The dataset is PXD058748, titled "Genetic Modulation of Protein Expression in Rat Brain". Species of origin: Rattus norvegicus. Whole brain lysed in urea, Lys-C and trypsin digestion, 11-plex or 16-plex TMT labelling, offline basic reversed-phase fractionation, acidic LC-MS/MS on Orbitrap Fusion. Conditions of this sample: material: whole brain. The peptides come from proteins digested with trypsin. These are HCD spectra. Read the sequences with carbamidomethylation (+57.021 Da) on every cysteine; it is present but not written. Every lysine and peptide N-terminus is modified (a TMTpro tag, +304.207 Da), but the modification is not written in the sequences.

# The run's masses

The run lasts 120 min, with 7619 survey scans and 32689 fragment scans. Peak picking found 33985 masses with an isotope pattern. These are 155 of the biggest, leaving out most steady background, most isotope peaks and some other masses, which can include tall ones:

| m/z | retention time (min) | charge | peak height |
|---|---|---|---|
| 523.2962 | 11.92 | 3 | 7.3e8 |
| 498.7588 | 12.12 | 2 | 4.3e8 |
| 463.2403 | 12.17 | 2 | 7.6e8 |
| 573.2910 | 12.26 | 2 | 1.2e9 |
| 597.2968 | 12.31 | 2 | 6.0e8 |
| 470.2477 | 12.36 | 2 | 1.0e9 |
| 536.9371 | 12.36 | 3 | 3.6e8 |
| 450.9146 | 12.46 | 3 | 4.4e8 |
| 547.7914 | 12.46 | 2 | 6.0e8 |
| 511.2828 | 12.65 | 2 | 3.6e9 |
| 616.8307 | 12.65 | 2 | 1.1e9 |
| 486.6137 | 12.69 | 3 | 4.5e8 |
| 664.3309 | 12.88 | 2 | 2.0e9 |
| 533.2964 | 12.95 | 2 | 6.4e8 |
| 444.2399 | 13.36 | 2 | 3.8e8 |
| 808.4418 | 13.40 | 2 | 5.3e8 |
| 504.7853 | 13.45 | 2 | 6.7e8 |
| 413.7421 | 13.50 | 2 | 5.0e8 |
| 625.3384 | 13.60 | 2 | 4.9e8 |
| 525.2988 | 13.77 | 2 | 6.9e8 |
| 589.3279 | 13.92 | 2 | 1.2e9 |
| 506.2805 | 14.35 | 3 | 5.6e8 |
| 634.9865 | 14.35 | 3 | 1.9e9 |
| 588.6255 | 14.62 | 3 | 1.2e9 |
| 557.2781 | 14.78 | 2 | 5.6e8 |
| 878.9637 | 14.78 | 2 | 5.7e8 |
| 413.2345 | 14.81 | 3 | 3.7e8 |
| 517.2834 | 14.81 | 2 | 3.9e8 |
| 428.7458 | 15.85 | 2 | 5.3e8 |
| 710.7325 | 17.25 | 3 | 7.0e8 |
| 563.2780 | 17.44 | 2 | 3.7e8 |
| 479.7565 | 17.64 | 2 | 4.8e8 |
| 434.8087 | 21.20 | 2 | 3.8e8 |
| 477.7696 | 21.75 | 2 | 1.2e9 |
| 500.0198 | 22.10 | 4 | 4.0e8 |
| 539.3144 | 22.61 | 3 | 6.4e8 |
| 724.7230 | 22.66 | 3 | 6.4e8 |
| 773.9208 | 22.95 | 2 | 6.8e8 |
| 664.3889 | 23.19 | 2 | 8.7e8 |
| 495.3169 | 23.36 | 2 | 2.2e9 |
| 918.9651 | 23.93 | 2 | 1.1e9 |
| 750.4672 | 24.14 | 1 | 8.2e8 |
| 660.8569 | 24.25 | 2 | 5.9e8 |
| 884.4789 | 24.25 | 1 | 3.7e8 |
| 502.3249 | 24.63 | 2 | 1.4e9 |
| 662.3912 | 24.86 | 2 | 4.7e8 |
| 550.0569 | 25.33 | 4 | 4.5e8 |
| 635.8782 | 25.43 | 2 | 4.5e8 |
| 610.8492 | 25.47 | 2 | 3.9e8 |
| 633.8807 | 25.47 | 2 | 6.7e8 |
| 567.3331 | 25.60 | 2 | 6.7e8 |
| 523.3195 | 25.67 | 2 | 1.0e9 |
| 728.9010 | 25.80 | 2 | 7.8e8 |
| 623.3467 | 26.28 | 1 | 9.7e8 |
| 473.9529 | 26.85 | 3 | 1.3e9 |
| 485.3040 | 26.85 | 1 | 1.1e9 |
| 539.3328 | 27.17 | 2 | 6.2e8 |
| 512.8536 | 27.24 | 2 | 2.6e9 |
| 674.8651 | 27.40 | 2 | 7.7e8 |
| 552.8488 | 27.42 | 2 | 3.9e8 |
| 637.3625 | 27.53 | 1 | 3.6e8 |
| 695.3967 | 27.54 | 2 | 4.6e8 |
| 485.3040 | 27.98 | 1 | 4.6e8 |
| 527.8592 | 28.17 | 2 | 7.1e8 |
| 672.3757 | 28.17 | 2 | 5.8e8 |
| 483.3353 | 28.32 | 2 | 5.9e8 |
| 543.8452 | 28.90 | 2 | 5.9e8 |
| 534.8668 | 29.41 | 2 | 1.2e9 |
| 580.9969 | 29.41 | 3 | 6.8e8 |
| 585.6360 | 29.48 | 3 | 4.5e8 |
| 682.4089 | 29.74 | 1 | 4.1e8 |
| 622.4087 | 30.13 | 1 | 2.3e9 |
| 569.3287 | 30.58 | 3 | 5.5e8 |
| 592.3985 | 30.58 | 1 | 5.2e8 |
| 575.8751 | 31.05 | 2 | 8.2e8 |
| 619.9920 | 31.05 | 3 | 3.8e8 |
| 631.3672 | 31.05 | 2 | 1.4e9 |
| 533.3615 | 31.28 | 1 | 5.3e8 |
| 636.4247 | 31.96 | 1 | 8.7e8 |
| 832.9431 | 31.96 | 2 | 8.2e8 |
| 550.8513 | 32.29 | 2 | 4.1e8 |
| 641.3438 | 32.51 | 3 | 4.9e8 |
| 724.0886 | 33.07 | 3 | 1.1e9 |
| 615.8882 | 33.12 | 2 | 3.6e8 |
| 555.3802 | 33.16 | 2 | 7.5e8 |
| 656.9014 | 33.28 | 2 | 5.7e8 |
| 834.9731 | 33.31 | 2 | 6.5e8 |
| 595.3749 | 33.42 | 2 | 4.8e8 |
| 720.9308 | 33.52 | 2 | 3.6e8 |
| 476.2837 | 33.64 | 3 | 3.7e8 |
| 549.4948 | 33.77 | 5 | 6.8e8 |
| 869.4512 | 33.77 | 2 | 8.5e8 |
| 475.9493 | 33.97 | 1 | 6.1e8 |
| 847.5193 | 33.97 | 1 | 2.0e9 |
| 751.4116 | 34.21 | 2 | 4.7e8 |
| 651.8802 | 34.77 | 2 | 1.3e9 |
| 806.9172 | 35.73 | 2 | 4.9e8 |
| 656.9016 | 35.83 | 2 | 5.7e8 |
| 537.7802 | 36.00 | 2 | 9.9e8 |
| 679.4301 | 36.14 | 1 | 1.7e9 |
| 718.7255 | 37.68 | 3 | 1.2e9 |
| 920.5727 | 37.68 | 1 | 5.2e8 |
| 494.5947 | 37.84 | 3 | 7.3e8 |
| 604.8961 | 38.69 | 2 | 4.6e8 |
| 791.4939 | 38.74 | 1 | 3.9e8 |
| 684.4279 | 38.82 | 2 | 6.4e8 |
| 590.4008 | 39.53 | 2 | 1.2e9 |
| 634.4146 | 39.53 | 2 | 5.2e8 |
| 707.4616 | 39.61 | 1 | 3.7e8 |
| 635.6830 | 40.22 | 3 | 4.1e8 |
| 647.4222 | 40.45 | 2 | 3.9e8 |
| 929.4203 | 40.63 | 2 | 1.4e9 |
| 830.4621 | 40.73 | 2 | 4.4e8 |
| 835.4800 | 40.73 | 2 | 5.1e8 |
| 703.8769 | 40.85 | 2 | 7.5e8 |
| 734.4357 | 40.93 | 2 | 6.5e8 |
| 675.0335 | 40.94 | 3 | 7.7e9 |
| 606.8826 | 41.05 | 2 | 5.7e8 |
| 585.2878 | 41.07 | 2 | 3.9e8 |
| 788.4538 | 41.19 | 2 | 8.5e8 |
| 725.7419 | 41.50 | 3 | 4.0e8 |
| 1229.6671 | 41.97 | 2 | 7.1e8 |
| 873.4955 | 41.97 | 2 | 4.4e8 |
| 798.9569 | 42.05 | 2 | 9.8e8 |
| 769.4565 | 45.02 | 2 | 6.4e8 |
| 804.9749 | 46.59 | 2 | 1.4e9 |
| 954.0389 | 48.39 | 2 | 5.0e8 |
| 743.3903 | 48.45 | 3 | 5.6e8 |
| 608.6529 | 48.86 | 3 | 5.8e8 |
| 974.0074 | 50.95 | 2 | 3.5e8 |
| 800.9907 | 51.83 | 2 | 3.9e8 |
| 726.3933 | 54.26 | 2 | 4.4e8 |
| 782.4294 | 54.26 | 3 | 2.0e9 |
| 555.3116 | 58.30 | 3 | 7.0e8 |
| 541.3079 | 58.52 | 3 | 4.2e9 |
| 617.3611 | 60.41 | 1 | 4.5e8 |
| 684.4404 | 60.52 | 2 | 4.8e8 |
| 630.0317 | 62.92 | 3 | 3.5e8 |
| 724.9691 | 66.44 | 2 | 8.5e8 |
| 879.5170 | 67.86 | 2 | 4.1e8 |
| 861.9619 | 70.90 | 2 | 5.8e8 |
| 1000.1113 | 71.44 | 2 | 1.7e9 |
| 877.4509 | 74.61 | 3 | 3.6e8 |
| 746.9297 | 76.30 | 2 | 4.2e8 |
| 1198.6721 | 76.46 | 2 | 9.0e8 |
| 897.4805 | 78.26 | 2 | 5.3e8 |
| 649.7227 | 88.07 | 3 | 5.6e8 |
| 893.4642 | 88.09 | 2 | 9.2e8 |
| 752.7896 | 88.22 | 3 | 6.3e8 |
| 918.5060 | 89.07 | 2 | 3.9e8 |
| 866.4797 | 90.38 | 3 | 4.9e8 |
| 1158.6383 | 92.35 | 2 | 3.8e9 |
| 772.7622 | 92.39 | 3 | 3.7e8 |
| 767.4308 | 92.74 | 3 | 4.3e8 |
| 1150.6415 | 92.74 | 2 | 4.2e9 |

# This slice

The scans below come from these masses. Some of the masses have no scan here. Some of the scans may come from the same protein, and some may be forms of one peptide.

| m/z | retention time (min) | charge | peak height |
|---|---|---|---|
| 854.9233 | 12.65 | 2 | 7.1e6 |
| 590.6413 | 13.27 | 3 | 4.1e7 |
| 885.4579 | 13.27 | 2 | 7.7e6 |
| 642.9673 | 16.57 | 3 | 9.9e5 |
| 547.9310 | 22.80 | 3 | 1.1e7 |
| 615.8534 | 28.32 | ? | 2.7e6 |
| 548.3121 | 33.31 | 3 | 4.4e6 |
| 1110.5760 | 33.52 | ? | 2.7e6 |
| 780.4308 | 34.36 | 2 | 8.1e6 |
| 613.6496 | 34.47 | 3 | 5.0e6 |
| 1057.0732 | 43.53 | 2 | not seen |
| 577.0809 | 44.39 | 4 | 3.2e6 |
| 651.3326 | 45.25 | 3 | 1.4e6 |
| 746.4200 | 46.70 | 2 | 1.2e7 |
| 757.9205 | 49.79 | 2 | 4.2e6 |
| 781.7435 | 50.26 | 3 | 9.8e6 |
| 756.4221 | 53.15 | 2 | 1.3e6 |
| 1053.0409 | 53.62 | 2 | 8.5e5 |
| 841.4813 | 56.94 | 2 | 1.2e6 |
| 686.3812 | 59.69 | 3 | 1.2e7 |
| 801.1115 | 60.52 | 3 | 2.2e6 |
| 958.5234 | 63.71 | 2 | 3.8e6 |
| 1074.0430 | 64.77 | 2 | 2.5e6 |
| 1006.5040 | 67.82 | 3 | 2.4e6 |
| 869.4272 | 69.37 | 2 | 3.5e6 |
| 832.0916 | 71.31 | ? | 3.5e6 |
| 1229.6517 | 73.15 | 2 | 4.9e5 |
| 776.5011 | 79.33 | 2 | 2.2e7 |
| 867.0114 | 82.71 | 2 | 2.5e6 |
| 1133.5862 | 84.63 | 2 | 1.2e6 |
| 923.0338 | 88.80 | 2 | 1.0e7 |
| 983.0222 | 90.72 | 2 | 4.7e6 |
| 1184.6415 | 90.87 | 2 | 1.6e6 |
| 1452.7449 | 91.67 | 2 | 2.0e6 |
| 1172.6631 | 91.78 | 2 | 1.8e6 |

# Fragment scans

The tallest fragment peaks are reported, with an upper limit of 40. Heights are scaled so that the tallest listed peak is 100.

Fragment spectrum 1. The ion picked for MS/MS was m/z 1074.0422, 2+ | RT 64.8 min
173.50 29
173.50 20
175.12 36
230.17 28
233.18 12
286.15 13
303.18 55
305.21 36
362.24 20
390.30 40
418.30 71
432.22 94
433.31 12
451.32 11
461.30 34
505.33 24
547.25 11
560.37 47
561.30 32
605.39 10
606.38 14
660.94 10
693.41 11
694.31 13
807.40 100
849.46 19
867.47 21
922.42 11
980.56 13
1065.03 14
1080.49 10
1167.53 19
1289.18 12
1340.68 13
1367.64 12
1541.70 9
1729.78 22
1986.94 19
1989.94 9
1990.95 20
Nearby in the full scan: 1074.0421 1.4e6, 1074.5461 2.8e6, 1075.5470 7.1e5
Candidates: {"LSTSSSISSADLFDEQR": 0.99}
From: ADP-ribosylation factor GTPase-activating protein 3 (Arfgap3, Q4KLN7)
Fragment annotation:
  175.12 y(1)
  286.15 y(2)-NH3
  303.18 y(2)
  305.21 intact tag
  390.30 a(1)
  418.30 b(1)
  432.22 y(3)
  505.33 b(2)
  547.25 y(4)
  606.38 b(3)
  693.41 b(4)
  694.31 y(5)
  807.40 y(6)
  849.46 b(6)-H2O
  867.47 b(6)
  922.42 y(7)
  980.56 b(7)
  1065.03 p-H2O(2+)
  1080.49 y(9)
  1167.53 y(10)
  1340.68 b(11)
  1367.64 y(12)
  1541.70 y(14)
  1729.78 y(16)

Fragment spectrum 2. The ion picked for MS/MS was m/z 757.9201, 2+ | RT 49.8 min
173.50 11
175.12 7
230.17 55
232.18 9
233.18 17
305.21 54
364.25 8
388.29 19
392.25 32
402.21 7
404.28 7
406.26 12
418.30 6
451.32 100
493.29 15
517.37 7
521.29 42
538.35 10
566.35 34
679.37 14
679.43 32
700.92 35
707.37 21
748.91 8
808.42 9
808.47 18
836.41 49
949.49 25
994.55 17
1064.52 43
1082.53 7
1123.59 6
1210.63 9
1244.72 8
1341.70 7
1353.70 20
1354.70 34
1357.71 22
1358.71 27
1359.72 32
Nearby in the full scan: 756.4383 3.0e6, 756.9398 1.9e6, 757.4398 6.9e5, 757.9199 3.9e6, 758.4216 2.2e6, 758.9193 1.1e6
Candidates: {"SEWELDK": 0.99}
From: Nuclear RNA export factor 1 (Nxf1, O88984)
Fragment annotation:
  305.21 intact tag
  364.25 a(1)
  392.25 b(1)
  451.32 y(1)
  493.29 a(2)
  521.29 b(2)
  566.35 y(2)
  679.37 a(3)
  679.43 y(3)
  707.37 b(3)
  748.91 p-H2O(2+)
  808.42 a(4)
  808.47 y(4)
  836.41 b(4)
  949.49 b(5)
  994.55 y(5)
  1064.52 b(6)
  1123.59 y(6)

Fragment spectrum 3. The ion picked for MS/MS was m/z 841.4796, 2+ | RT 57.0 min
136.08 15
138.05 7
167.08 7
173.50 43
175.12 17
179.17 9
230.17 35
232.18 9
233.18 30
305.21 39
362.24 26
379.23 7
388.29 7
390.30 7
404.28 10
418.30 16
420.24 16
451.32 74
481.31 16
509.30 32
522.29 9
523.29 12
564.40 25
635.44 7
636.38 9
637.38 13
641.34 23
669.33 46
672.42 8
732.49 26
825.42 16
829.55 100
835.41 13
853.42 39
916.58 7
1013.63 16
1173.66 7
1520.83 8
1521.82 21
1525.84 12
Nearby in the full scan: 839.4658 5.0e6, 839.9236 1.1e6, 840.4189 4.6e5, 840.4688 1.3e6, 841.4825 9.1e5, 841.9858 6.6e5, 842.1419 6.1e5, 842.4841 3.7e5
Candidates: {"GFCPSPPALK": 0.99}
From: Complement component C7 (C7, A0ABK0M8W6)
Fragment annotation:
  305.21 intact tag
  362.24 b(1)
  379.23 int PPAL
  451.32 y(1)
  481.31 a(2)
  509.30 b(2)
  564.40 y(2)
  635.44 y(3)
  641.34 a(3)
  669.33 b(3)
  732.49 y(4)
  825.42 a(5)
  829.55 y(5)
  835.41 b(5)-H2O
  853.42 b(5)
  916.58 y(6)
  1013.63 y(7)
  1173.66 y(8)

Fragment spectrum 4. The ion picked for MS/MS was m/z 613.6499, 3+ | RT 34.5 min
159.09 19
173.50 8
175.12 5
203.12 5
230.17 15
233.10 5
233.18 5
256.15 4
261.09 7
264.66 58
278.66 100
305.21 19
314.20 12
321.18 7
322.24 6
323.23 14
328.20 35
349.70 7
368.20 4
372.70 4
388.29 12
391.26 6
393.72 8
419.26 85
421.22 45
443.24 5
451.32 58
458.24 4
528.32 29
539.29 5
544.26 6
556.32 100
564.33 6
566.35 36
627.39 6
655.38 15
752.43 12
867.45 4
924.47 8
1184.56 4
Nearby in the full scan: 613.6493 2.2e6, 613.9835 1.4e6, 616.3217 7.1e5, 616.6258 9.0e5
Candidates: {"NHVMEGDWDK": 0.99}
From: WD repeat-containing protein 26 (Wdr26, F1LTR1)
Fragment annotation:
  159.09 Imm-W
  233.10 int ME-CO
  261.09 int ME
  278.66 b(2)(2+)
  305.21 intact tag
  328.20 b(3)(2+)
  368.20 y(3)-NH3(2+)
  391.26 a(1)
  393.72 b(4)(2+)
  419.26 b(1)
  451.32 y(1)
  458.24 b(5)(2+)
  528.32 a(2)
  539.29 b(2)-NH3
  544.26 b(7)(2+)
  556.32 b(2)
  566.35 y(2)
  627.39 a(3)
  655.38 b(3)
  752.43 y(3)
  867.45 y(4)
  924.47 y(5)
  1184.56 y(7)

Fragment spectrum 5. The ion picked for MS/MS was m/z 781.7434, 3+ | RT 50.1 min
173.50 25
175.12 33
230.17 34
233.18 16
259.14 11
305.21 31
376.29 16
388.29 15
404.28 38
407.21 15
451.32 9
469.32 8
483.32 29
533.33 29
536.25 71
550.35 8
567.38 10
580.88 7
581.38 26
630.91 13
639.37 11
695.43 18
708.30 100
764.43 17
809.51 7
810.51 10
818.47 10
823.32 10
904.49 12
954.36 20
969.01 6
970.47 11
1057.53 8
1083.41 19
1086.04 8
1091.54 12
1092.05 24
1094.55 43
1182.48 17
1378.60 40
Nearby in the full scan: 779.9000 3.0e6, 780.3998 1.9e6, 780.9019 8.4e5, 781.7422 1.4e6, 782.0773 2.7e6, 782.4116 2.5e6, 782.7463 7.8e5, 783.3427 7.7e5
Candidates: {"VEKPVVEMDGDEMTR": 0.99}
From: Isocitrate dehydrogenase [NADP], mitochondrial (Idh2, P56574)
Fragment annotation:
  175.12 y(1)
  259.14 y(2)-NH3
  305.21 intact tag
  376.29 a(1)
  404.28 b(1)
  407.21 y(3)
  483.32 b(3)(2+)
  533.33 b(2)
  536.25 y(4)
  581.38 b(5)(2+)
  630.91 b(6)(2+)
  695.43 b(7)(2+)
  708.30 y(6)
  818.47 b(9)(2+)
  823.32 y(7)
  904.49 b(11)(2+)
  954.36 y(8)
  969.01 b(12)(2+)
  970.47 y(14)(2+)
  1083.41 y(9)
  1182.48 y(10)
  1378.60 y(12)

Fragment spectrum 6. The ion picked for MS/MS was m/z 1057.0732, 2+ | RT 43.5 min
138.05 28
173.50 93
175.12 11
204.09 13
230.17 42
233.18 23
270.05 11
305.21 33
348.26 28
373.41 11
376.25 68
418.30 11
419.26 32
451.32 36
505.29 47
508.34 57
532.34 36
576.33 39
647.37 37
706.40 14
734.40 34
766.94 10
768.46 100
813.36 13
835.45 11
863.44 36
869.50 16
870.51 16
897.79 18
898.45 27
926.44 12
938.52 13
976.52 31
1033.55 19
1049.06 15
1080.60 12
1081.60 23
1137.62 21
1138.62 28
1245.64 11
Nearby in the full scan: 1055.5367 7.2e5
Candidates: {"AEAASELGPNTPYGK": 0.99}
From: Endophilin-B2 (Sh3glb2, Q5PPJ9)
Fragment annotation:
  305.21 intact tag
  348.26 a(1)
  376.25 b(1)
  451.32 y(1)
  505.29 b(2)
  508.34 y(2)
  576.33 b(3)
  647.37 b(4)
  706.40 a(5)
  734.40 b(5)
  768.46 y(4)
  835.45 a(6)
  863.44 b(6)
  869.50 y(5)
  870.51 y(5) isotope
  976.52 b(7)
  1033.55 b(8)
  1080.60 y(7)
  1137.62 y(8)
  1138.62 y(8) isotope

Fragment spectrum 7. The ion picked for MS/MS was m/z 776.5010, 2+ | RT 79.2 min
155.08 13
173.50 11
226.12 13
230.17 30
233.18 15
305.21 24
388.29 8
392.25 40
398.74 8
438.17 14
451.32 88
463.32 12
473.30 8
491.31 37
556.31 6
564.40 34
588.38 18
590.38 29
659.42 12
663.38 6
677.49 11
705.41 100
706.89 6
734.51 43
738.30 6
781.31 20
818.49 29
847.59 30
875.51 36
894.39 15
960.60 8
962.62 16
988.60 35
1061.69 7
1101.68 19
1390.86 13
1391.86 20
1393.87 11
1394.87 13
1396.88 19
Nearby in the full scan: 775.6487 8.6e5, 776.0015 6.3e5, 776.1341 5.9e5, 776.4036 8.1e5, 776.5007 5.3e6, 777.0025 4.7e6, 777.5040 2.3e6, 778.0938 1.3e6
Candidates: {"SVVDIGLIK": 0.99}
From: Haptoglobin (Hp, P06866)
Fragment annotation:
  305.21 intact tag
  392.25 b(1)
  451.32 y(1)
  463.32 a(2)
  473.30 b(2)-H2O
  491.31 b(2)
  564.40 y(2)
  590.38 b(3)
  677.49 y(3)
  705.41 b(4)
  734.51 y(4)
  818.49 b(5)
  847.59 y(5)
  875.51 b(6)
  960.60 a(7)
  962.62 y(6)
  988.60 b(7)
  1061.69 y(7)
  1101.68 b(8)

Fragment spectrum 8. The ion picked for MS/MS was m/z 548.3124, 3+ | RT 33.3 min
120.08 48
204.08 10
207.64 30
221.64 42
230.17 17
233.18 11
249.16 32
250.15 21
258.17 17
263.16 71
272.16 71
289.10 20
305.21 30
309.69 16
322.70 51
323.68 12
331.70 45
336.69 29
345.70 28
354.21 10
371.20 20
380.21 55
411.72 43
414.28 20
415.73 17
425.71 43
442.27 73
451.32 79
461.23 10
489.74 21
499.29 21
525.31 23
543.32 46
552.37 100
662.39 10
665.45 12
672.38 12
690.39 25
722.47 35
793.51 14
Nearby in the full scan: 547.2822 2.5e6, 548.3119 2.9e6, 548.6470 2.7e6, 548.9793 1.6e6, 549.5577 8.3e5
Candidates: {"HTFCAGLTK": 0.99}
From: Haptoglobin (Hp, P06866)
Fragment annotation:
  120.08 Imm-F
  221.64 b(1)(2+)
  263.16 b(2)-H2O(2+)
  272.16 b(2)(2+)
  289.10 int CAG
  305.21 intact tag
  336.69 b(3)-H2O(2+)
  345.70 b(3)(2+)
  414.28 a(1)
  425.71 b(4)(2+)
  442.27 b(1)
  451.32 y(1)
  461.23 b(5)(2+)
  489.74 b(6)(2+)
  525.31 b(2)-H2O
  543.32 b(2)
  552.37 y(2)
  662.39 a(3)
  665.45 y(3)
  672.38 b(3)-H2O
  690.39 b(3)
  722.47 y(4)
  793.51 y(5)

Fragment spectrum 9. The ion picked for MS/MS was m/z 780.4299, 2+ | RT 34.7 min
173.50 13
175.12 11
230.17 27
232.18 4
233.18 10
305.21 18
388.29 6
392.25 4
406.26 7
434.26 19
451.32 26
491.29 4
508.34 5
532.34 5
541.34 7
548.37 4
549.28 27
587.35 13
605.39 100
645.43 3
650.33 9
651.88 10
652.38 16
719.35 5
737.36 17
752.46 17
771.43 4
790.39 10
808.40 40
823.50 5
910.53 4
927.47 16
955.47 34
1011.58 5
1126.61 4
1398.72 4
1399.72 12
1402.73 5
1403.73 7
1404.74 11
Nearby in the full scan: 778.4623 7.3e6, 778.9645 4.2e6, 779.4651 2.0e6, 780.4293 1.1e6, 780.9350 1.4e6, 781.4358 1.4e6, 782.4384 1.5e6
Candidates: {"EDTSAFPGK": 0.99}
From: FHF complex subunit HOOK interacting protein 2A (Fhip2a, D4A3I5)
Fragment annotation:
  305.21 intact tag
  406.26 a(1)
  434.26 b(1)
  451.32 y(1)
  508.34 y(2)
  549.28 b(2)
  605.39 y(3)
  650.33 b(3)
  719.35 b(4)-H2O
  737.36 b(4)
  752.46 y(4)
  771.43 p-H2O(2+)
  790.39 b(5)-H2O
  808.40 b(5)
  823.50 y(5)
  910.53 y(6)
  927.47 a(6)
  955.47 b(6)
  1011.58 y(7)
  1126.61 y(8)

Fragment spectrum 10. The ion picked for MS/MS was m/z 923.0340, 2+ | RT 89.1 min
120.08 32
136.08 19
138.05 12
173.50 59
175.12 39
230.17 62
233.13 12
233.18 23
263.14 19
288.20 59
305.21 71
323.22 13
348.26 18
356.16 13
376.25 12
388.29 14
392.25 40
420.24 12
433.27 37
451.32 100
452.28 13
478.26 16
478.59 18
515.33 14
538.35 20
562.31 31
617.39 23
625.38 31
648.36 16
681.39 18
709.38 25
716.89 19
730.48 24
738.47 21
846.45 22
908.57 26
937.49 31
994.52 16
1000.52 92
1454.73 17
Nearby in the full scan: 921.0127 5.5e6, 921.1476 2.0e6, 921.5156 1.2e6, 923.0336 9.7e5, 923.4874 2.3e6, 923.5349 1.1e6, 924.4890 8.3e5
Candidates: {"QEFIDGILSSK": 0.99}
From: Dystonin (Dst, A0A8I5ZQD4)
Fragment annotation:
  120.08 Imm-F
  305.21 intact tag
  433.27 b(1)
  451.32 y(1)
  538.35 y(2)
  562.31 b(2)
  625.38 y(3)
  681.39 a(3)
  709.38 b(3)
  738.47 y(4)
  908.57 y(6)
  937.49 b(5)
  994.52 b(6)

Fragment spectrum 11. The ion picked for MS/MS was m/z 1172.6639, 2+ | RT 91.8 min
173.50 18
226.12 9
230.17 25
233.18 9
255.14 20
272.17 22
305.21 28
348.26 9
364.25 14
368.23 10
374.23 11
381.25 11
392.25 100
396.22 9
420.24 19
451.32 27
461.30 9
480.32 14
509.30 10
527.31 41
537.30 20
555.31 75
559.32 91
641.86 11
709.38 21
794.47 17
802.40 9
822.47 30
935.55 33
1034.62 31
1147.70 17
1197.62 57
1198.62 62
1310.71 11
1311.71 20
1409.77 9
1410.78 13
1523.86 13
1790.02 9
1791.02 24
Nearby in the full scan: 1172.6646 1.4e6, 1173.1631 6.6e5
Candidates: {"SYPGLLVIPQAVQDSSLPR": 0.99}
From: SET binding factor 2 (Sbf2, A0A8I6A009)
Fragment annotation:
  226.12 int PQ
  255.14 y(2)-NH3
  272.17 y(2)
  305.21 intact tag
  364.25 a(1)
  368.23 y(3)-NH3
  381.25 int PGLL
  392.25 b(1)
  396.22 int PQAV
  480.32 int PGLLV
  527.31 a(2)
  537.30 b(2)-H2O
  555.31 b(2)
  559.32 y(5)
  709.38 b(4)
  794.47 a(5)
  802.40 y(7)
  822.47 b(5)
  935.55 b(6)
  1034.62 b(7)
  1147.70 b(8)
  1197.62 y(11)
  1198.62 y(11) isotope
  1310.71 y(12)
  1409.77 y(13)
  1410.78 y(13) isotope
  1790.02 y(17)

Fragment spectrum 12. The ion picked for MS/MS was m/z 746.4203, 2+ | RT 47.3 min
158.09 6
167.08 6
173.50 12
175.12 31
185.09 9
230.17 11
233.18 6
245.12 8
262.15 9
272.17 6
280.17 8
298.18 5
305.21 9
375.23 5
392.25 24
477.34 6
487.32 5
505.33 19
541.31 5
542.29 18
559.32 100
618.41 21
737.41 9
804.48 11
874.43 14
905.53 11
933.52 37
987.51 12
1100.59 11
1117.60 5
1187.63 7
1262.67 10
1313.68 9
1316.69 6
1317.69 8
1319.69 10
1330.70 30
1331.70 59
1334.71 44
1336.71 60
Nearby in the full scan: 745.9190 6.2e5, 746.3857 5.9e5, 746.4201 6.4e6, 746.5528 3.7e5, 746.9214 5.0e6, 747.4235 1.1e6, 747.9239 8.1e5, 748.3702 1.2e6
Candidates: {"SLLEGEPSISR": 0.99}
From: Metabotropic glycine receptor (Gpr158, D4A6L0)
Fragment annotation:
  158.09 y(1)-NH3
  167.08 int PS-H2O
  175.12 y(1)
  185.09 int PS
  245.12 y(2)-NH3
  262.15 y(2)
  280.17 y(5)(2+)
  298.18 int PSI
  305.21 intact tag
  375.23 y(3)
  392.25 b(1)
  477.34 a(2)
  487.32 b(2)-H2O
  505.33 b(2)
  541.31 y(5)-H2O
  542.29 y(5)-NH3
  559.32 y(5)
  618.41 b(3)
  737.41 p-H2O(2+)
  804.48 b(5)
  874.43 y(8)
  905.53 a(6)
  933.52 b(6)
  987.51 y(9)
  1100.59 y(10)
  1117.60 b(8)

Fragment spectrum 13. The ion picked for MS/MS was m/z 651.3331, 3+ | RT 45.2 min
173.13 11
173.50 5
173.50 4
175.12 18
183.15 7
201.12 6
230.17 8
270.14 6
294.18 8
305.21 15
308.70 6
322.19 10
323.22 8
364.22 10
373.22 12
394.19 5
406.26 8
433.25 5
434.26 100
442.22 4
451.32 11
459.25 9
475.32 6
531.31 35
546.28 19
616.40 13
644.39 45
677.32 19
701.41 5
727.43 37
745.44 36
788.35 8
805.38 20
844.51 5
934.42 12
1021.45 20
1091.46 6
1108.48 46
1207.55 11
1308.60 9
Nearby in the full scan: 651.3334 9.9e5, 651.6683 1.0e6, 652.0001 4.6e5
Candidates: {"EPITVSSEQMSHFR": 0.99}
From: Carbonic anhydrase 2 (Ca2, P27139)
Fragment annotation:
  173.13 int TV-CO
  175.12 y(1)
  201.12 int TV
  305.21 intact tag
  322.19 y(2)
  394.19 y(6)-H2O(2+)
  406.26 a(1)
  434.26 b(1)
  442.22 y(3)-NH3
  459.25 y(3)
  531.31 b(2)
  546.28 y(4)
  616.40 a(3)
  644.39 b(3)
  677.32 y(5)
  727.43 b(4)-H2O
  745.44 b(4)
  788.35 y(6)-NH3
  805.38 y(6)
  844.51 b(5)
  934.42 y(7)
  1021.45 y(8)
  1091.46 y(9)-NH3
  1108.48 y(9)
  1207.55 y(10)
  1308.60 y(11)

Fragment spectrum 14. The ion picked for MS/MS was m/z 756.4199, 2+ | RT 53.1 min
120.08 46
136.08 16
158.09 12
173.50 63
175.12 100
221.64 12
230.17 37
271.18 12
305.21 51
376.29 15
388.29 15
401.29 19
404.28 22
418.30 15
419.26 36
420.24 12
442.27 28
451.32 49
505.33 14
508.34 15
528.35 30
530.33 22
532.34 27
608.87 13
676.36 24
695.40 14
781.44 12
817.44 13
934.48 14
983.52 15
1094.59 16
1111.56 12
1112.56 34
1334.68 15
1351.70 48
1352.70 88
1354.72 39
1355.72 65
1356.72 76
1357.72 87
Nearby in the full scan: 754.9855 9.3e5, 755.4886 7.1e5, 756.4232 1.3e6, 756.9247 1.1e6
Candidates: {"NIYTGEEILR": 0.99}
From: Vascular endothelial growth factor receptor 1 (Flt1, P53767)
Fragment annotation:
  136.08 Imm-Y
  158.09 y(1)-NH3
  175.12 y(1)
  271.18 y(2)-NH3
  305.21 intact tag
  401.29 y(3)
  419.26 b(1)
  530.33 y(4)
  532.34 b(2)
  695.40 b(3)
  817.44 y(7)
  1111.56 b(7)

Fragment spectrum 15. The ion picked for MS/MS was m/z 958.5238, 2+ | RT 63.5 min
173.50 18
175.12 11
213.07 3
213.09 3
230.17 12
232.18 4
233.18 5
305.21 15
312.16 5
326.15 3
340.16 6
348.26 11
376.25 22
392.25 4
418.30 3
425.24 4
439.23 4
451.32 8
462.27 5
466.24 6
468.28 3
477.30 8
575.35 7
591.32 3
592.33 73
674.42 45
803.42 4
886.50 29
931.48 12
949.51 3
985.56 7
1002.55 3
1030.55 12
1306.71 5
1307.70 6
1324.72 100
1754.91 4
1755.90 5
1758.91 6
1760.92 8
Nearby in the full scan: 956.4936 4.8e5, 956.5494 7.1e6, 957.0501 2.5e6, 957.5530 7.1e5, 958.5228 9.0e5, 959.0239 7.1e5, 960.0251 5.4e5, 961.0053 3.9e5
Candidates: {"ATDPNQVPDVISSIR": 0.99}
From: TBC1 domain family member 4 (Tbc1d4, D3ZGN0)
Fragment annotation:
  175.12 y(1)
  213.09 int DP
  305.21 intact tag
  312.16 int VPD
  340.16 int PNQ
  348.26 a(1)
  376.25 b(1)
  425.24 int PDVI
  439.23 int PNQV
  462.27 y(4)
  477.30 b(2)
  575.35 y(5)
  592.33 b(3)
  674.42 y(6)
  803.42 b(5)
  886.50 y(8)
  931.48 b(6)
  949.51 p-H2O(2+)
  985.56 y(9)
  1002.55 a(7)
  1030.55 b(7)
  1306.71 y(12)-H2O
  1307.70 y(12)-NH3
  1324.72 y(12)

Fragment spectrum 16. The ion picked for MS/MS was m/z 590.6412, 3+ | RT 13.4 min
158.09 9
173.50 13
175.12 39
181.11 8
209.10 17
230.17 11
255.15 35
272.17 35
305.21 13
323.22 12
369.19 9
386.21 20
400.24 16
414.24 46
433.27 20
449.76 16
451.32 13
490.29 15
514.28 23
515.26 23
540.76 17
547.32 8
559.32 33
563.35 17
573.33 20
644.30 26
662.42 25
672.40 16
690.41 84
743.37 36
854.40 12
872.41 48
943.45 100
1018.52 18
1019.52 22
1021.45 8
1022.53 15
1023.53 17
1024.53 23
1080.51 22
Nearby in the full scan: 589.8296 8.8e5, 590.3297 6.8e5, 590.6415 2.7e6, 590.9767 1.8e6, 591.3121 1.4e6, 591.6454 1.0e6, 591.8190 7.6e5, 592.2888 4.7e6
Candidates: {"QGTVHAEVEENPR": 0.99}
From: Mitochondrial import inner membrane translocase subunit Tim21 (Timm21, Q5U2X7)
Fragment annotation:
  158.09 y(1)-NH3
  175.12 y(1)
  181.11 int HA-CO
  209.10 int HA
  255.15 y(2)-NH3
  272.17 y(2)
  305.21 intact tag
  369.19 y(3)-NH3
  386.21 y(3)
  414.24 b(5)(2+)
  433.27 b(1)
  449.76 b(6)(2+)
  490.29 b(2)
  514.28 b(7)(2+)
  515.26 y(4)
  540.76 y(9)(2+)
  563.35 a(3)
  573.33 b(3)-H2O
  644.30 y(5)
  662.42 a(4)
  672.40 b(4)-H2O
  690.41 b(4)
  743.37 y(6)
  854.40 y(7)-H2O
  872.41 y(7)
  943.45 y(8)
  1080.51 y(9)

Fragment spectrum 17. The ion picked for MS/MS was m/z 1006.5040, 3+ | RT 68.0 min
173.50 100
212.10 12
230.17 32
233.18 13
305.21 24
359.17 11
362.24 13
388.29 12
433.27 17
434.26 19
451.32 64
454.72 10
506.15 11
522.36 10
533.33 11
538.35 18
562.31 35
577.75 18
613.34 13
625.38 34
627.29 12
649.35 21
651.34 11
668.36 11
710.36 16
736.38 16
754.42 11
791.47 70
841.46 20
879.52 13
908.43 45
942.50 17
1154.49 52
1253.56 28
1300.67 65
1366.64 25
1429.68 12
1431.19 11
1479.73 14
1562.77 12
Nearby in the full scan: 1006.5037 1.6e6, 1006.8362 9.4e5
Candidates: {"GAESSGDMDVLLTHPNFTSESSK": 0.99}
From: DNA polymerase beta (Polb, P06766)
Fragment annotation:
  212.10 int PN
  305.21 intact tag
  359.17 int PNF
  362.24 b(1)
  433.27 b(2)
  451.32 y(1)
  538.35 y(2)
  562.31 b(3)
  625.38 y(3)
  649.35 b(4)
  710.36 y(10)-H2O(2+)
  736.38 b(5)
  754.42 y(4)
  841.46 y(5)
  908.43 b(7)
  942.50 y(6)
  1154.49 b(9)
  1253.56 b(10)
  1300.67 y(9)
  1366.64 b(11)
  1479.73 b(12)
  1562.77 b(13)-H2O

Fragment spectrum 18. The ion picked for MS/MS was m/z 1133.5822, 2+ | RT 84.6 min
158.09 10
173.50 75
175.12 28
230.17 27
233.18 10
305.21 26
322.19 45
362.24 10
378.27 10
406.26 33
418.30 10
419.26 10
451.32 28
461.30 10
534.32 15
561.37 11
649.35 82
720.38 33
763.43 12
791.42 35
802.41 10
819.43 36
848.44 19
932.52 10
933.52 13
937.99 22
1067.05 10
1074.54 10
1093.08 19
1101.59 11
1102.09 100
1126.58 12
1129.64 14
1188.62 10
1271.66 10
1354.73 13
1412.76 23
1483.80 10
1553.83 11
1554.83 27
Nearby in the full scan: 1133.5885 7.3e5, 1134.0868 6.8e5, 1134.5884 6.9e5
Candidates: {"TQDAAGPELM(ox)LPASIEFR": 0.90}
From: Afadin (Afdn, O35889)
Fragment annotation:
  158.09 y(1)-NH3
  175.12 y(1)
  305.21 intact tag
  322.19 y(2)
  378.27 a(1)
  406.26 b(1)
  534.32 b(2)
  649.35 b(3)
  720.38 b(4)
  763.43 a(5)
  791.42 b(5)
  802.41 y(7)-NH3
  819.43 y(7)
  848.44 b(6)
  932.52 y(8)
  1074.54 b(8)
  1101.59 p-CH4SO(2+)
  1354.73 y(12)-CH4SO
  1553.83 y(15)-CH4SO

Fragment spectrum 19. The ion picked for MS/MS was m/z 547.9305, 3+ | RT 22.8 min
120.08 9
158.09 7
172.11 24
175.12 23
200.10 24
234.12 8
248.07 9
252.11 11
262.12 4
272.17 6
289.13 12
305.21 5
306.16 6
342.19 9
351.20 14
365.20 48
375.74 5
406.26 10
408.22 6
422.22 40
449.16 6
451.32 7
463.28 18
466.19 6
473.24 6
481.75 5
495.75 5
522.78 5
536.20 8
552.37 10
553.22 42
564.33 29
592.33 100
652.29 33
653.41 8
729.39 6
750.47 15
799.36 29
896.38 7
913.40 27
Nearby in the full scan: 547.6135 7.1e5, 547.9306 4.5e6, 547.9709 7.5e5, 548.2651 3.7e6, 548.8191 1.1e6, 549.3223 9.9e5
Candidates: {"TGEHNFVSCMR": 0.99}
From: Ester hydrolase C11orf54 homolog (Q5U2Q3)
Fragment annotation:
  120.08 Imm-F
  158.09 y(1)-NH3
  175.12 y(1)
  234.12 int NF-CO
  248.07 int SC
  252.11 int HN
  262.12 int NF
  289.13 y(2)-NH3
  305.21 intact tag
  306.16 y(2)
  365.20 b(4)(2+)
  406.26 b(1)
  422.22 b(5)(2+)
  449.16 y(3)-NH3
  463.28 b(2)
  466.19 y(3)
  495.75 b(6)(2+)
  536.20 y(4)-NH3
  553.22 y(4)
  564.33 a(3)
  592.33 b(3)
  652.29 y(5)
  729.39 b(4)
  799.36 y(6)
  896.38 y(7)-NH3
  913.40 y(7)

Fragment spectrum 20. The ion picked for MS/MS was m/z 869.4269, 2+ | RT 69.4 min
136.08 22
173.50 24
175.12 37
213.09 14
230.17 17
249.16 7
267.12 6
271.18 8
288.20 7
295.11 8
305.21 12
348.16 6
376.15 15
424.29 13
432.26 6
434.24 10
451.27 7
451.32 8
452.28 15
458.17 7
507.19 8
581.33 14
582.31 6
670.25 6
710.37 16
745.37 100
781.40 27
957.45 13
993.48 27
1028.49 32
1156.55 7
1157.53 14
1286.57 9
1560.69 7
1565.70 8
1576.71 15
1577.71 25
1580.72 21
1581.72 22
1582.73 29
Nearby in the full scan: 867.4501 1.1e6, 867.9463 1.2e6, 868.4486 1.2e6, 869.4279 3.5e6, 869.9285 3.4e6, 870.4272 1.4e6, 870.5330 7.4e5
Candidates: {"FEEAPDYMYLR": 0.99}
From: Casein kinase I isoform alpha (Csnk1a1, P97633)
Fragment annotation:
  136.08 Imm-Y
  175.12 y(1)
  213.09 int PD
  267.12 int YM-CO
  271.18 y(2)-NH3
  288.20 y(2)
  295.11 int YM
  305.21 intact tag
  376.15 int PDY
  424.29 a(1)
  434.24 y(3)-NH3
  451.27 y(3)
  452.28 b(1)
  458.17 int YMY
  507.19 int PDYM
  581.33 b(2)
  582.31 y(4)
  670.25 int PDYMY
  710.37 b(3)
  745.37 y(5)
  781.40 b(4)
  957.45 y(7)
  993.48 b(6)
  1028.49 y(8)
  1156.55 b(7)
  1157.53 y(9)
  1286.57 y(10)

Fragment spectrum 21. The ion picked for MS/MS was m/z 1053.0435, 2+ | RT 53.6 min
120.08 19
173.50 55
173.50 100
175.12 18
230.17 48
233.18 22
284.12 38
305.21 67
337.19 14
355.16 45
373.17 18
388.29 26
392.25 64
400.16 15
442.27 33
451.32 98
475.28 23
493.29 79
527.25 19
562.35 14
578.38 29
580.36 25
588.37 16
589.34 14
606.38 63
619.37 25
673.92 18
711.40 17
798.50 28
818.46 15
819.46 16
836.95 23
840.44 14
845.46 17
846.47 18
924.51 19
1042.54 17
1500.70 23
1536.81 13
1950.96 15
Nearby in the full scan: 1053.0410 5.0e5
Candidates: {"STLPDMNTTEMEK": 0.99}
From: TBC1 domain family member 4 (Tbc1d4, D3ZGN0)
Fragment annotation:
  305.21 intact tag
  392.25 b(1)
  451.32 y(1)
  475.28 b(2)-H2O
  493.29 b(2)
  562.35 y(2)-H2O
  578.38 a(3)
  580.36 y(2)
  588.37 b(3)-H2O
  606.38 b(3)
  711.40 y(3)
  818.46 b(5)
  840.44 y(4)
  1042.54 y(6)

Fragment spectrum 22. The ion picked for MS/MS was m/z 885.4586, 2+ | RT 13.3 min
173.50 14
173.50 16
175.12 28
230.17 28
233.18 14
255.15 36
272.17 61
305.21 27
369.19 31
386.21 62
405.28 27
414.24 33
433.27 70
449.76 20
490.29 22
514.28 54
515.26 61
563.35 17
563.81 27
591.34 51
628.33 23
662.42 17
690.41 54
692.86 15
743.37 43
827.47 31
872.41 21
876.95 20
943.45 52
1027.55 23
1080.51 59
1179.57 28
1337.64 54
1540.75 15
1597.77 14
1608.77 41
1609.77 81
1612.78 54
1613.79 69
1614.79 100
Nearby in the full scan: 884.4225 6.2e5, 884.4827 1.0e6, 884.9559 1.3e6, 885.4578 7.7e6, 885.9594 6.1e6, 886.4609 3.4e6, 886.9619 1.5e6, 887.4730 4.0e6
The same neutral mass as scan 16, in a different charge state and at about the same time. Recurring here: scan 16's y(1), y(2), y(3), y(4), y(6), y(7), y(8) and y(9).
Candidates: {"QGTVHAEVEENPR": 0.99}
From: Mitochondrial import inner membrane translocase subunit Tim21 (Timm21, Q5U2X7)
Fragment annotation:
  175.12 y(1)
  255.15 y(2)-NH3
  272.17 y(2)
  305.21 intact tag
  369.19 y(3)-NH3
  386.21 y(3)
  405.28 a(1)
  433.27 b(1)
  449.76 b(6)(2+)
  490.29 b(2)
  514.28 b(7)(2+)
  515.26 y(4)
  563.35 a(3)
  563.81 b(8)(2+)
  591.34 b(3)
  628.33 b(9)(2+)
  662.42 a(4)
  690.41 b(4)
  692.86 b(10)(2+)
  743.37 y(6)
  827.47 b(5)
  872.41 y(7)
  876.95 p-NH3(2+)
  943.45 y(8)
  1027.55 b(7)
  1080.51 y(9)
  1179.57 y(10)
  1337.64 y(12)

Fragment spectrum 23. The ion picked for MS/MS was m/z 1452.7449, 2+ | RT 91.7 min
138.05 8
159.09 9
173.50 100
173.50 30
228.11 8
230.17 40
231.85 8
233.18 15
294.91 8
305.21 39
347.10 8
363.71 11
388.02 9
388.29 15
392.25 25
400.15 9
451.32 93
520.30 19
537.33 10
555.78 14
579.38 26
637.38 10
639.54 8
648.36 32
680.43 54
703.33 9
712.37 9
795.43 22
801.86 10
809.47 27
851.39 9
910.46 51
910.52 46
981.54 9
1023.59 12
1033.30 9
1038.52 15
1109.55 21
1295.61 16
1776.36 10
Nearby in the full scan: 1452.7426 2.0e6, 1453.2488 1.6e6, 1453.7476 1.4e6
Candidates: {"SQQFDQAADAELSWITETQK": 0.99}
From: Dystonin (Dst, A0A8I5ZQD4)
Fragment annotation:
  159.09 Imm-W
  305.21 intact tag
  392.25 b(1)
  451.32 y(1)
  520.30 b(2)
  579.38 y(2)
  648.36 b(3)
  680.43 y(3)
  795.43 b(4)
  809.47 y(4)
  910.46 b(5)
  910.52 y(5)
  1023.59 y(6)
  1038.52 b(6)
  1109.55 b(7)
  1295.61 b(9)

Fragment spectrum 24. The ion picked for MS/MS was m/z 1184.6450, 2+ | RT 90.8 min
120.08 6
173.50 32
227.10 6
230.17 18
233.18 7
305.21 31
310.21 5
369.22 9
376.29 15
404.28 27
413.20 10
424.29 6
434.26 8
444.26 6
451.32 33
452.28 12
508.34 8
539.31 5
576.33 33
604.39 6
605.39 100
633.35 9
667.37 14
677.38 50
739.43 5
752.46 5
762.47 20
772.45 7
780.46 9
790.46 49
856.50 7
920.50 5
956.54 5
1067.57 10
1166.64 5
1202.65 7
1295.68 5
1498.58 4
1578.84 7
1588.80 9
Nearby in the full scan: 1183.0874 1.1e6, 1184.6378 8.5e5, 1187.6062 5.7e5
Candidates: {"VGDTIPSVEVFEGEPGK": 0.99}
From: Peroxiredoxin-5, mitochondrial (Prdx5, Q9R063)
Fragment annotation:
  120.08 Imm-F
  227.10 int EP
  305.21 intact tag
  376.29 a(1)
  404.28 b(1)
  413.20 int PSVE
  451.32 y(1)
  508.34 y(2)
  576.33 b(3)
  605.39 y(3)
  677.38 b(4)
  762.47 a(5)
  772.45 b(5)-H2O
  790.46 b(5)
  920.50 y(6)
  956.54 b(7)-H2O
  1067.57 y(7)
  1166.64 y(8)
  1202.65 b(9)
  1295.68 y(9)
  1578.84 y(12)

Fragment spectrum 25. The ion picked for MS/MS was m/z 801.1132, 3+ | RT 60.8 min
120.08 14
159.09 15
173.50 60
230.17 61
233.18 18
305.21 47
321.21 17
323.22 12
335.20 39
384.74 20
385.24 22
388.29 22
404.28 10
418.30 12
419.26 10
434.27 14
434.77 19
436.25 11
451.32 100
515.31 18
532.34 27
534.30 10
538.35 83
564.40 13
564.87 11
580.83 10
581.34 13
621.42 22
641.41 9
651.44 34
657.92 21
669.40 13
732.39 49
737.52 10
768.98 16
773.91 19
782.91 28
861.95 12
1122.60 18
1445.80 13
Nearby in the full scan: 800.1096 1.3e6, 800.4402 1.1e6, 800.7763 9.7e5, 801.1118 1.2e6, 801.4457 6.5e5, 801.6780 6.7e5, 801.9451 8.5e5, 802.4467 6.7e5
Candidates: {"KYEMTSDTWISK": 0.99}
From: Inactive dipeptidyl peptidase 10 (Dpp10, Q6Q629)
Fragment annotation:
  159.09 Imm-W
  305.21 intact tag
  419.26 y(4)(2+)
  451.32 y(1)
  515.31 b(3)(2+)
  538.35 y(2)
  580.83 b(4)(2+)
  581.34 b(4)(2+) isotope
  651.44 y(3)
  732.39 b(7)(2+)
  737.52 b(1)
  773.91 b(8)-H2O(2+)
  782.91 b(8)(2+)
  1122.60 y(7)-H2O

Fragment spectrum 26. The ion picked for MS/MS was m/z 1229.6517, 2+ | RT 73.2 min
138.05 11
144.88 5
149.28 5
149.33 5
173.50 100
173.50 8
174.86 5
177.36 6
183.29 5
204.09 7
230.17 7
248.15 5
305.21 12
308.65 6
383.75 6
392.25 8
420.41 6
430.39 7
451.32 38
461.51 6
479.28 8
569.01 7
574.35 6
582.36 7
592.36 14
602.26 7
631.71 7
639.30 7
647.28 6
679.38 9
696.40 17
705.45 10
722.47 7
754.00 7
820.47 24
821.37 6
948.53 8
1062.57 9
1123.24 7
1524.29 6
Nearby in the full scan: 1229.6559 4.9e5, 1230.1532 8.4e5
Candidates: {"SSLLDQNLTEEEVNMK": 0.99}
From: Dystonin (Dst, A0A8I5ZQD4)
Fragment annotation:
  305.21 intact tag
  392.25 b(1)
  451.32 y(1)
  479.28 b(2)
  574.35 b(3)-H2O
  582.36 y(2)
  592.36 b(3)
  679.38 y(3)-NH3
  696.40 y(3)
  705.45 b(4)
  820.47 b(5)
  948.53 b(6)
  1062.57 b(7)

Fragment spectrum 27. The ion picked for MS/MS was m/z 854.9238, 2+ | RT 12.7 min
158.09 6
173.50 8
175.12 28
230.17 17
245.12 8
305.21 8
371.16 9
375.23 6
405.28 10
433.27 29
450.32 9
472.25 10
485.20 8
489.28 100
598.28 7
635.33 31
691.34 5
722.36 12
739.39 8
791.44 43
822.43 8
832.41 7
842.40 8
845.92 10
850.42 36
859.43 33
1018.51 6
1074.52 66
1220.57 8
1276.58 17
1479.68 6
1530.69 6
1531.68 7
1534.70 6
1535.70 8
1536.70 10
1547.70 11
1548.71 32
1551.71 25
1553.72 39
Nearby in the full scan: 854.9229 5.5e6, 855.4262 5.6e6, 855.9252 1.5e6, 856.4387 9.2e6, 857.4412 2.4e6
Candidates: {"QSDSQPASDNLSR": 0.99}
From: Pleckstrin homology domain containing A1 (Plekha1, A0A8I5ZUX8)
Fragment annotation:
  158.09 y(1)-NH3
  175.12 y(1)
  245.12 y(2)-NH3
  305.21 intact tag
  371.16 int PASD
  375.23 y(3)
  405.28 a(1)
  433.27 b(1)
  472.25 y(4)-NH3
  485.20 int PASDN
  489.28 y(4)
  598.28 int PASDNL
  635.33 b(3)
  691.34 y(6)
  722.36 b(4)
  822.43 a(5)
  832.41 b(5)-H2O
  842.40 y(8)-NH3
  845.92 p-H2O(2+)
  850.42 b(5)
  859.43 y(8)
  1018.51 b(7)
  1074.52 y(10)
  1220.57 b(9)
  1276.58 y(12)

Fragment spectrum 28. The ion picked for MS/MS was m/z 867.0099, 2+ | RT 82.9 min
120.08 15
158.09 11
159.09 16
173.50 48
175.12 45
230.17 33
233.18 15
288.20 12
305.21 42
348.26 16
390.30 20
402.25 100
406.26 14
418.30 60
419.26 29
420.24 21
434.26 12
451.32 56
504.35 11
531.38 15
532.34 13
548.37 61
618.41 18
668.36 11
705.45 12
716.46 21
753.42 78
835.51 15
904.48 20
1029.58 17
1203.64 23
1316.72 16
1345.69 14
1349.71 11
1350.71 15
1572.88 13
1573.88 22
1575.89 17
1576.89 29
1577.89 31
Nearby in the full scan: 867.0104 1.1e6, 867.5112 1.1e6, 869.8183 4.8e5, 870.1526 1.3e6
Candidates: {"LISSPTSLIDVGAR": 0.90}
From: SET binding factor 2 (Sbf2, A0A8I6A009)
Fragment annotation:
  158.09 y(1)-NH3
  175.12 y(1)
  305.21 intact tag
  390.30 a(1)
  402.25 y(4)
  418.30 b(1)
  531.38 b(2)
  618.41 b(3)
  705.45 b(4)

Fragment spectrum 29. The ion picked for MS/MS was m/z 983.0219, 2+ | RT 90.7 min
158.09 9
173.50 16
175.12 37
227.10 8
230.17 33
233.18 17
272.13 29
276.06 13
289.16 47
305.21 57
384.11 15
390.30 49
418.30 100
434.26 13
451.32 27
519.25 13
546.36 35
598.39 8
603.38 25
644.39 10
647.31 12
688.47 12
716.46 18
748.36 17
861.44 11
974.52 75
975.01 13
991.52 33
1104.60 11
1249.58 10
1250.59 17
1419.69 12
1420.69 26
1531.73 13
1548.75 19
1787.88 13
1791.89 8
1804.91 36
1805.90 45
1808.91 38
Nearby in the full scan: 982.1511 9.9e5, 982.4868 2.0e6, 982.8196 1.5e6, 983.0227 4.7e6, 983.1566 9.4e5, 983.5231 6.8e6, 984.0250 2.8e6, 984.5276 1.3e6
Candidates: {"LQGLCDLLTQTENR": 0.99}
From: Dystonin (Dst, A0A8I5ZQD4)
Fragment annotation:
  158.09 y(1)-NH3
  175.12 y(1)
  272.13 y(2)-NH3
  276.06 int CD
  289.16 y(2)
  305.21 intact tag
  390.30 a(1)
  418.30 b(1)
  519.25 y(4)
  546.36 b(2)
  603.38 b(3)
  647.31 y(5)
  688.47 a(4)
  716.46 b(4)
  748.36 y(6)
  861.44 y(7)
  974.52 y(8)
  991.52 b(6)
  1104.60 b(7)
  1249.58 y(10)
  1419.69 y(12)

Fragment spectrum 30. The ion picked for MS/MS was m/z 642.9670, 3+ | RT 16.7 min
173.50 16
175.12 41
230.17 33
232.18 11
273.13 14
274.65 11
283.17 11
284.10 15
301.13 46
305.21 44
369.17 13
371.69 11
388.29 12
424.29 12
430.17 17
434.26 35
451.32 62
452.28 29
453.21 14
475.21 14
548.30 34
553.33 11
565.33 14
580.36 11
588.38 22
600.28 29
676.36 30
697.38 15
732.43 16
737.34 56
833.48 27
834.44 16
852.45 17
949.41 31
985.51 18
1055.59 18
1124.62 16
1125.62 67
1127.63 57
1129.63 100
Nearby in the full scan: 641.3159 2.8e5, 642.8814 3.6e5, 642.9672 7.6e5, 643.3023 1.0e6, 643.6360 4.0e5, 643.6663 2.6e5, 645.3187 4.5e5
Candidates: {"ENQTSNPDHFYDR": 0.99}
From: Tudor domain-containing protein 3 (Tdrd3, Q66HC1)
Fragment annotation:
  175.12 y(1)
  305.21 intact tag
  369.17 y(5)(2+)
  434.26 b(1)
  453.21 y(3)
  475.21 y(7)(2+)
  548.30 b(2)
  600.28 y(4)
  676.36 b(3)
  737.34 y(5)
  949.41 y(7)

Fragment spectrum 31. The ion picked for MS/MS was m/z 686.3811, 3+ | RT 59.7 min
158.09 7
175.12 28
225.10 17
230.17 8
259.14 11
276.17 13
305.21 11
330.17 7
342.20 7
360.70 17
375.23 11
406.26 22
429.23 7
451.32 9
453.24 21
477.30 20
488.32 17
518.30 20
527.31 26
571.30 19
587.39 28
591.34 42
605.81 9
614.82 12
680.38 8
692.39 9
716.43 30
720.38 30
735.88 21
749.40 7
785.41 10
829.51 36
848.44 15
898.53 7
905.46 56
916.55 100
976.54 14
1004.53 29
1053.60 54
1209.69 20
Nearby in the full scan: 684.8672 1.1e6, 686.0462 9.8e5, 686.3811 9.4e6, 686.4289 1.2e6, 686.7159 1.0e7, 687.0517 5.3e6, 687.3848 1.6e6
Candidates: {"TANEQGVHSLEVLVTR": 0.99}
From: Mitochondrial disaggregase (Clpb, Q9WTT2)
Fragment annotation:
  158.09 y(1)-NH3
  175.12 y(1)
  225.10 int HS
  259.14 y(2)-NH3
  276.17 y(2)
  305.21 intact tag
  330.17 int SLE
  342.20 int LEV
  375.23 y(3)
  406.26 b(1)
  429.23 int SLEV
  477.30 b(2)
  488.32 y(4)
  518.30 y(9)-H2O(2+)
  527.31 y(9)(2+)
  571.30 b(8)(2+)
  587.39 y(5)
  591.34 b(3)
  605.81 b(9)-H2O(2+)
  614.82 b(9)(2+)
  680.38 p-H2O(3+)
  692.39 a(4)
  716.43 y(6)
  720.38 b(4)
  735.88 b(11)(2+)
  785.41 b(12)(2+)
  829.51 y(7)
  848.44 b(5)
  898.53 y(8)-H2O
  905.46 b(6)
  916.55 y(8)
  976.54 a(7)
  1004.53 b(7)
  1053.60 y(9)
  1209.69 y(11)

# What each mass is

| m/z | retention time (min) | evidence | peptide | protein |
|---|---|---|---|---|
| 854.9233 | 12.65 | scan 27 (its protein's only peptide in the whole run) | QSDSQPASDNLSR | Plekha1 (rests on one peptide) |
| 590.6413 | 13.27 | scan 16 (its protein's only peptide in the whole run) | QGTVHAEVEENPR | Timm21 (rests on one peptide) |
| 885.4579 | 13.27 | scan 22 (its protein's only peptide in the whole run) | QGTVHAEVEENPR | Timm21 (rests on one peptide) |
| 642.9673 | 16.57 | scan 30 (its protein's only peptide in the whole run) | ENQTSNPDHFYDR | Tdrd3 (rests on one peptide) |
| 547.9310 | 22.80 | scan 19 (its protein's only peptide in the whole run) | TGEHNFVSCMR | Ester hydrolase C11orf54 homolog (Q5U2Q3) (rests on one peptide) |
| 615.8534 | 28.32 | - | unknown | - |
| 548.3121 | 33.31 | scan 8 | HTFCAGLTK | Hp |
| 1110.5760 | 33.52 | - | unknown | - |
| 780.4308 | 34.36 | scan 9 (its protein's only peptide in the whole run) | EDTSAFPGK | Fhip2a (rests on one peptide) |
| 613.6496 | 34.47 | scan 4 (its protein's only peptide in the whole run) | NHVMEGDWDK | Wdr26 (rests on one peptide) |
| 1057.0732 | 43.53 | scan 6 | AEAASELGPNTPYGK | Sh3glb2 |
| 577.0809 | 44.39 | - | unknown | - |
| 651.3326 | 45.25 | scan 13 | EPITVSSEQMSHFR | Ca2 |
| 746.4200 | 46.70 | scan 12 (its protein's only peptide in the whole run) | SLLEGEPSISR | Gpr158 (rests on one peptide) |
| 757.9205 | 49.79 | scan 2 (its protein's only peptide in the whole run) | SEWELDK | Nxf1 (rests on one peptide) |
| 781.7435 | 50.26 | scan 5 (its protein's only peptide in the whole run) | VEKPVVEMDGDEMTR | Idh2 (rests on one peptide) |
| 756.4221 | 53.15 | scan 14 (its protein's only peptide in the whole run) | NIYTGEEILR | Flt1 (rests on one peptide) |
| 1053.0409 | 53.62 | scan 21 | STLPDMNTTEMEK | Tbc1d4 |
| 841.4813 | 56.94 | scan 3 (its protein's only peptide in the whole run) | GFCPSPPALK | Complement component C7 (A0ABK0M8W6) (rests on one peptide) |
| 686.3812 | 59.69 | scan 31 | TANEQGVHSLEVLVTR | Clpb |
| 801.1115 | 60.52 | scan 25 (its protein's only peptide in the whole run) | KYEMTSDTWISK | Dpp10 (rests on one peptide) |
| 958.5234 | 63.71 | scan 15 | ATDPNQVPDVISSIR | Tbc1d4 |
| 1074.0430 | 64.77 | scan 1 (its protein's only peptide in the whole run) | LSTSSSISSADLFDEQR | Arfgap3 (rests on one peptide) |
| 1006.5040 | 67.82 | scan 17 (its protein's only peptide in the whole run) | GAESSGDMDVLLTHPNFTSESSK | Polb (rests on one peptide) |
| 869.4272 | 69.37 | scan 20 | FEEAPDYMYLR | Csnk1a1 |
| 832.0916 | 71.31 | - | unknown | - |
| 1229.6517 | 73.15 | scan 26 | SSLLDQNLTEEEVNMK | Dst |
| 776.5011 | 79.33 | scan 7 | SVVDIGLIK | Hp |
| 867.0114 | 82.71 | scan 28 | LISSPTSLIDVGAR | Sbf2 |
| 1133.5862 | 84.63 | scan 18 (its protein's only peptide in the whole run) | TQDAAGPELM(ox)LPASIEFR | Afdn (rests on one peptide) |
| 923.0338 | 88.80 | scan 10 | QEFIDGILSSK | Dst |
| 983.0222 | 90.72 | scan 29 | LQGLCDLLTQTENR | Dst |
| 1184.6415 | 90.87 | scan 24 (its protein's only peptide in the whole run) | VGDTIPSVEVFEGEPGK | Prdx5 (rests on one peptide) |
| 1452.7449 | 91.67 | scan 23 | SQQFDQAADAELSWITETQK | Dst |
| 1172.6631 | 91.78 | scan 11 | SYPGLLVIPQAVQDSSLPR | Sbf2 |

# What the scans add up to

- Scans 7 and 8: 2 peptides of Haptoglobin (Hp, P06866). These scans cover residues 184-192 and 278-286 of its 347 residues.
- Scans 10, 23, 26 and 29: 4 peptides of Dystonin (Dst, A0A8I5ZQD4). These scans cover residues 769-784, 3737-3750, 5923-5942 and 7313-7323 of its 7701 residues.
- Scans 11 and 28: 2 peptides of SET binding factor 2 (Sbf2, A0A8I6A009). These scans cover residues 1150-1168 and 1331-1344 of its 1904 residues.
- Scans 15 and 21: 2 peptides of TBC1 domain family member 4 (Tbc1d4, D3ZGN0). These scans cover residues 161-175 and 1156-1168 of its 1308 residues.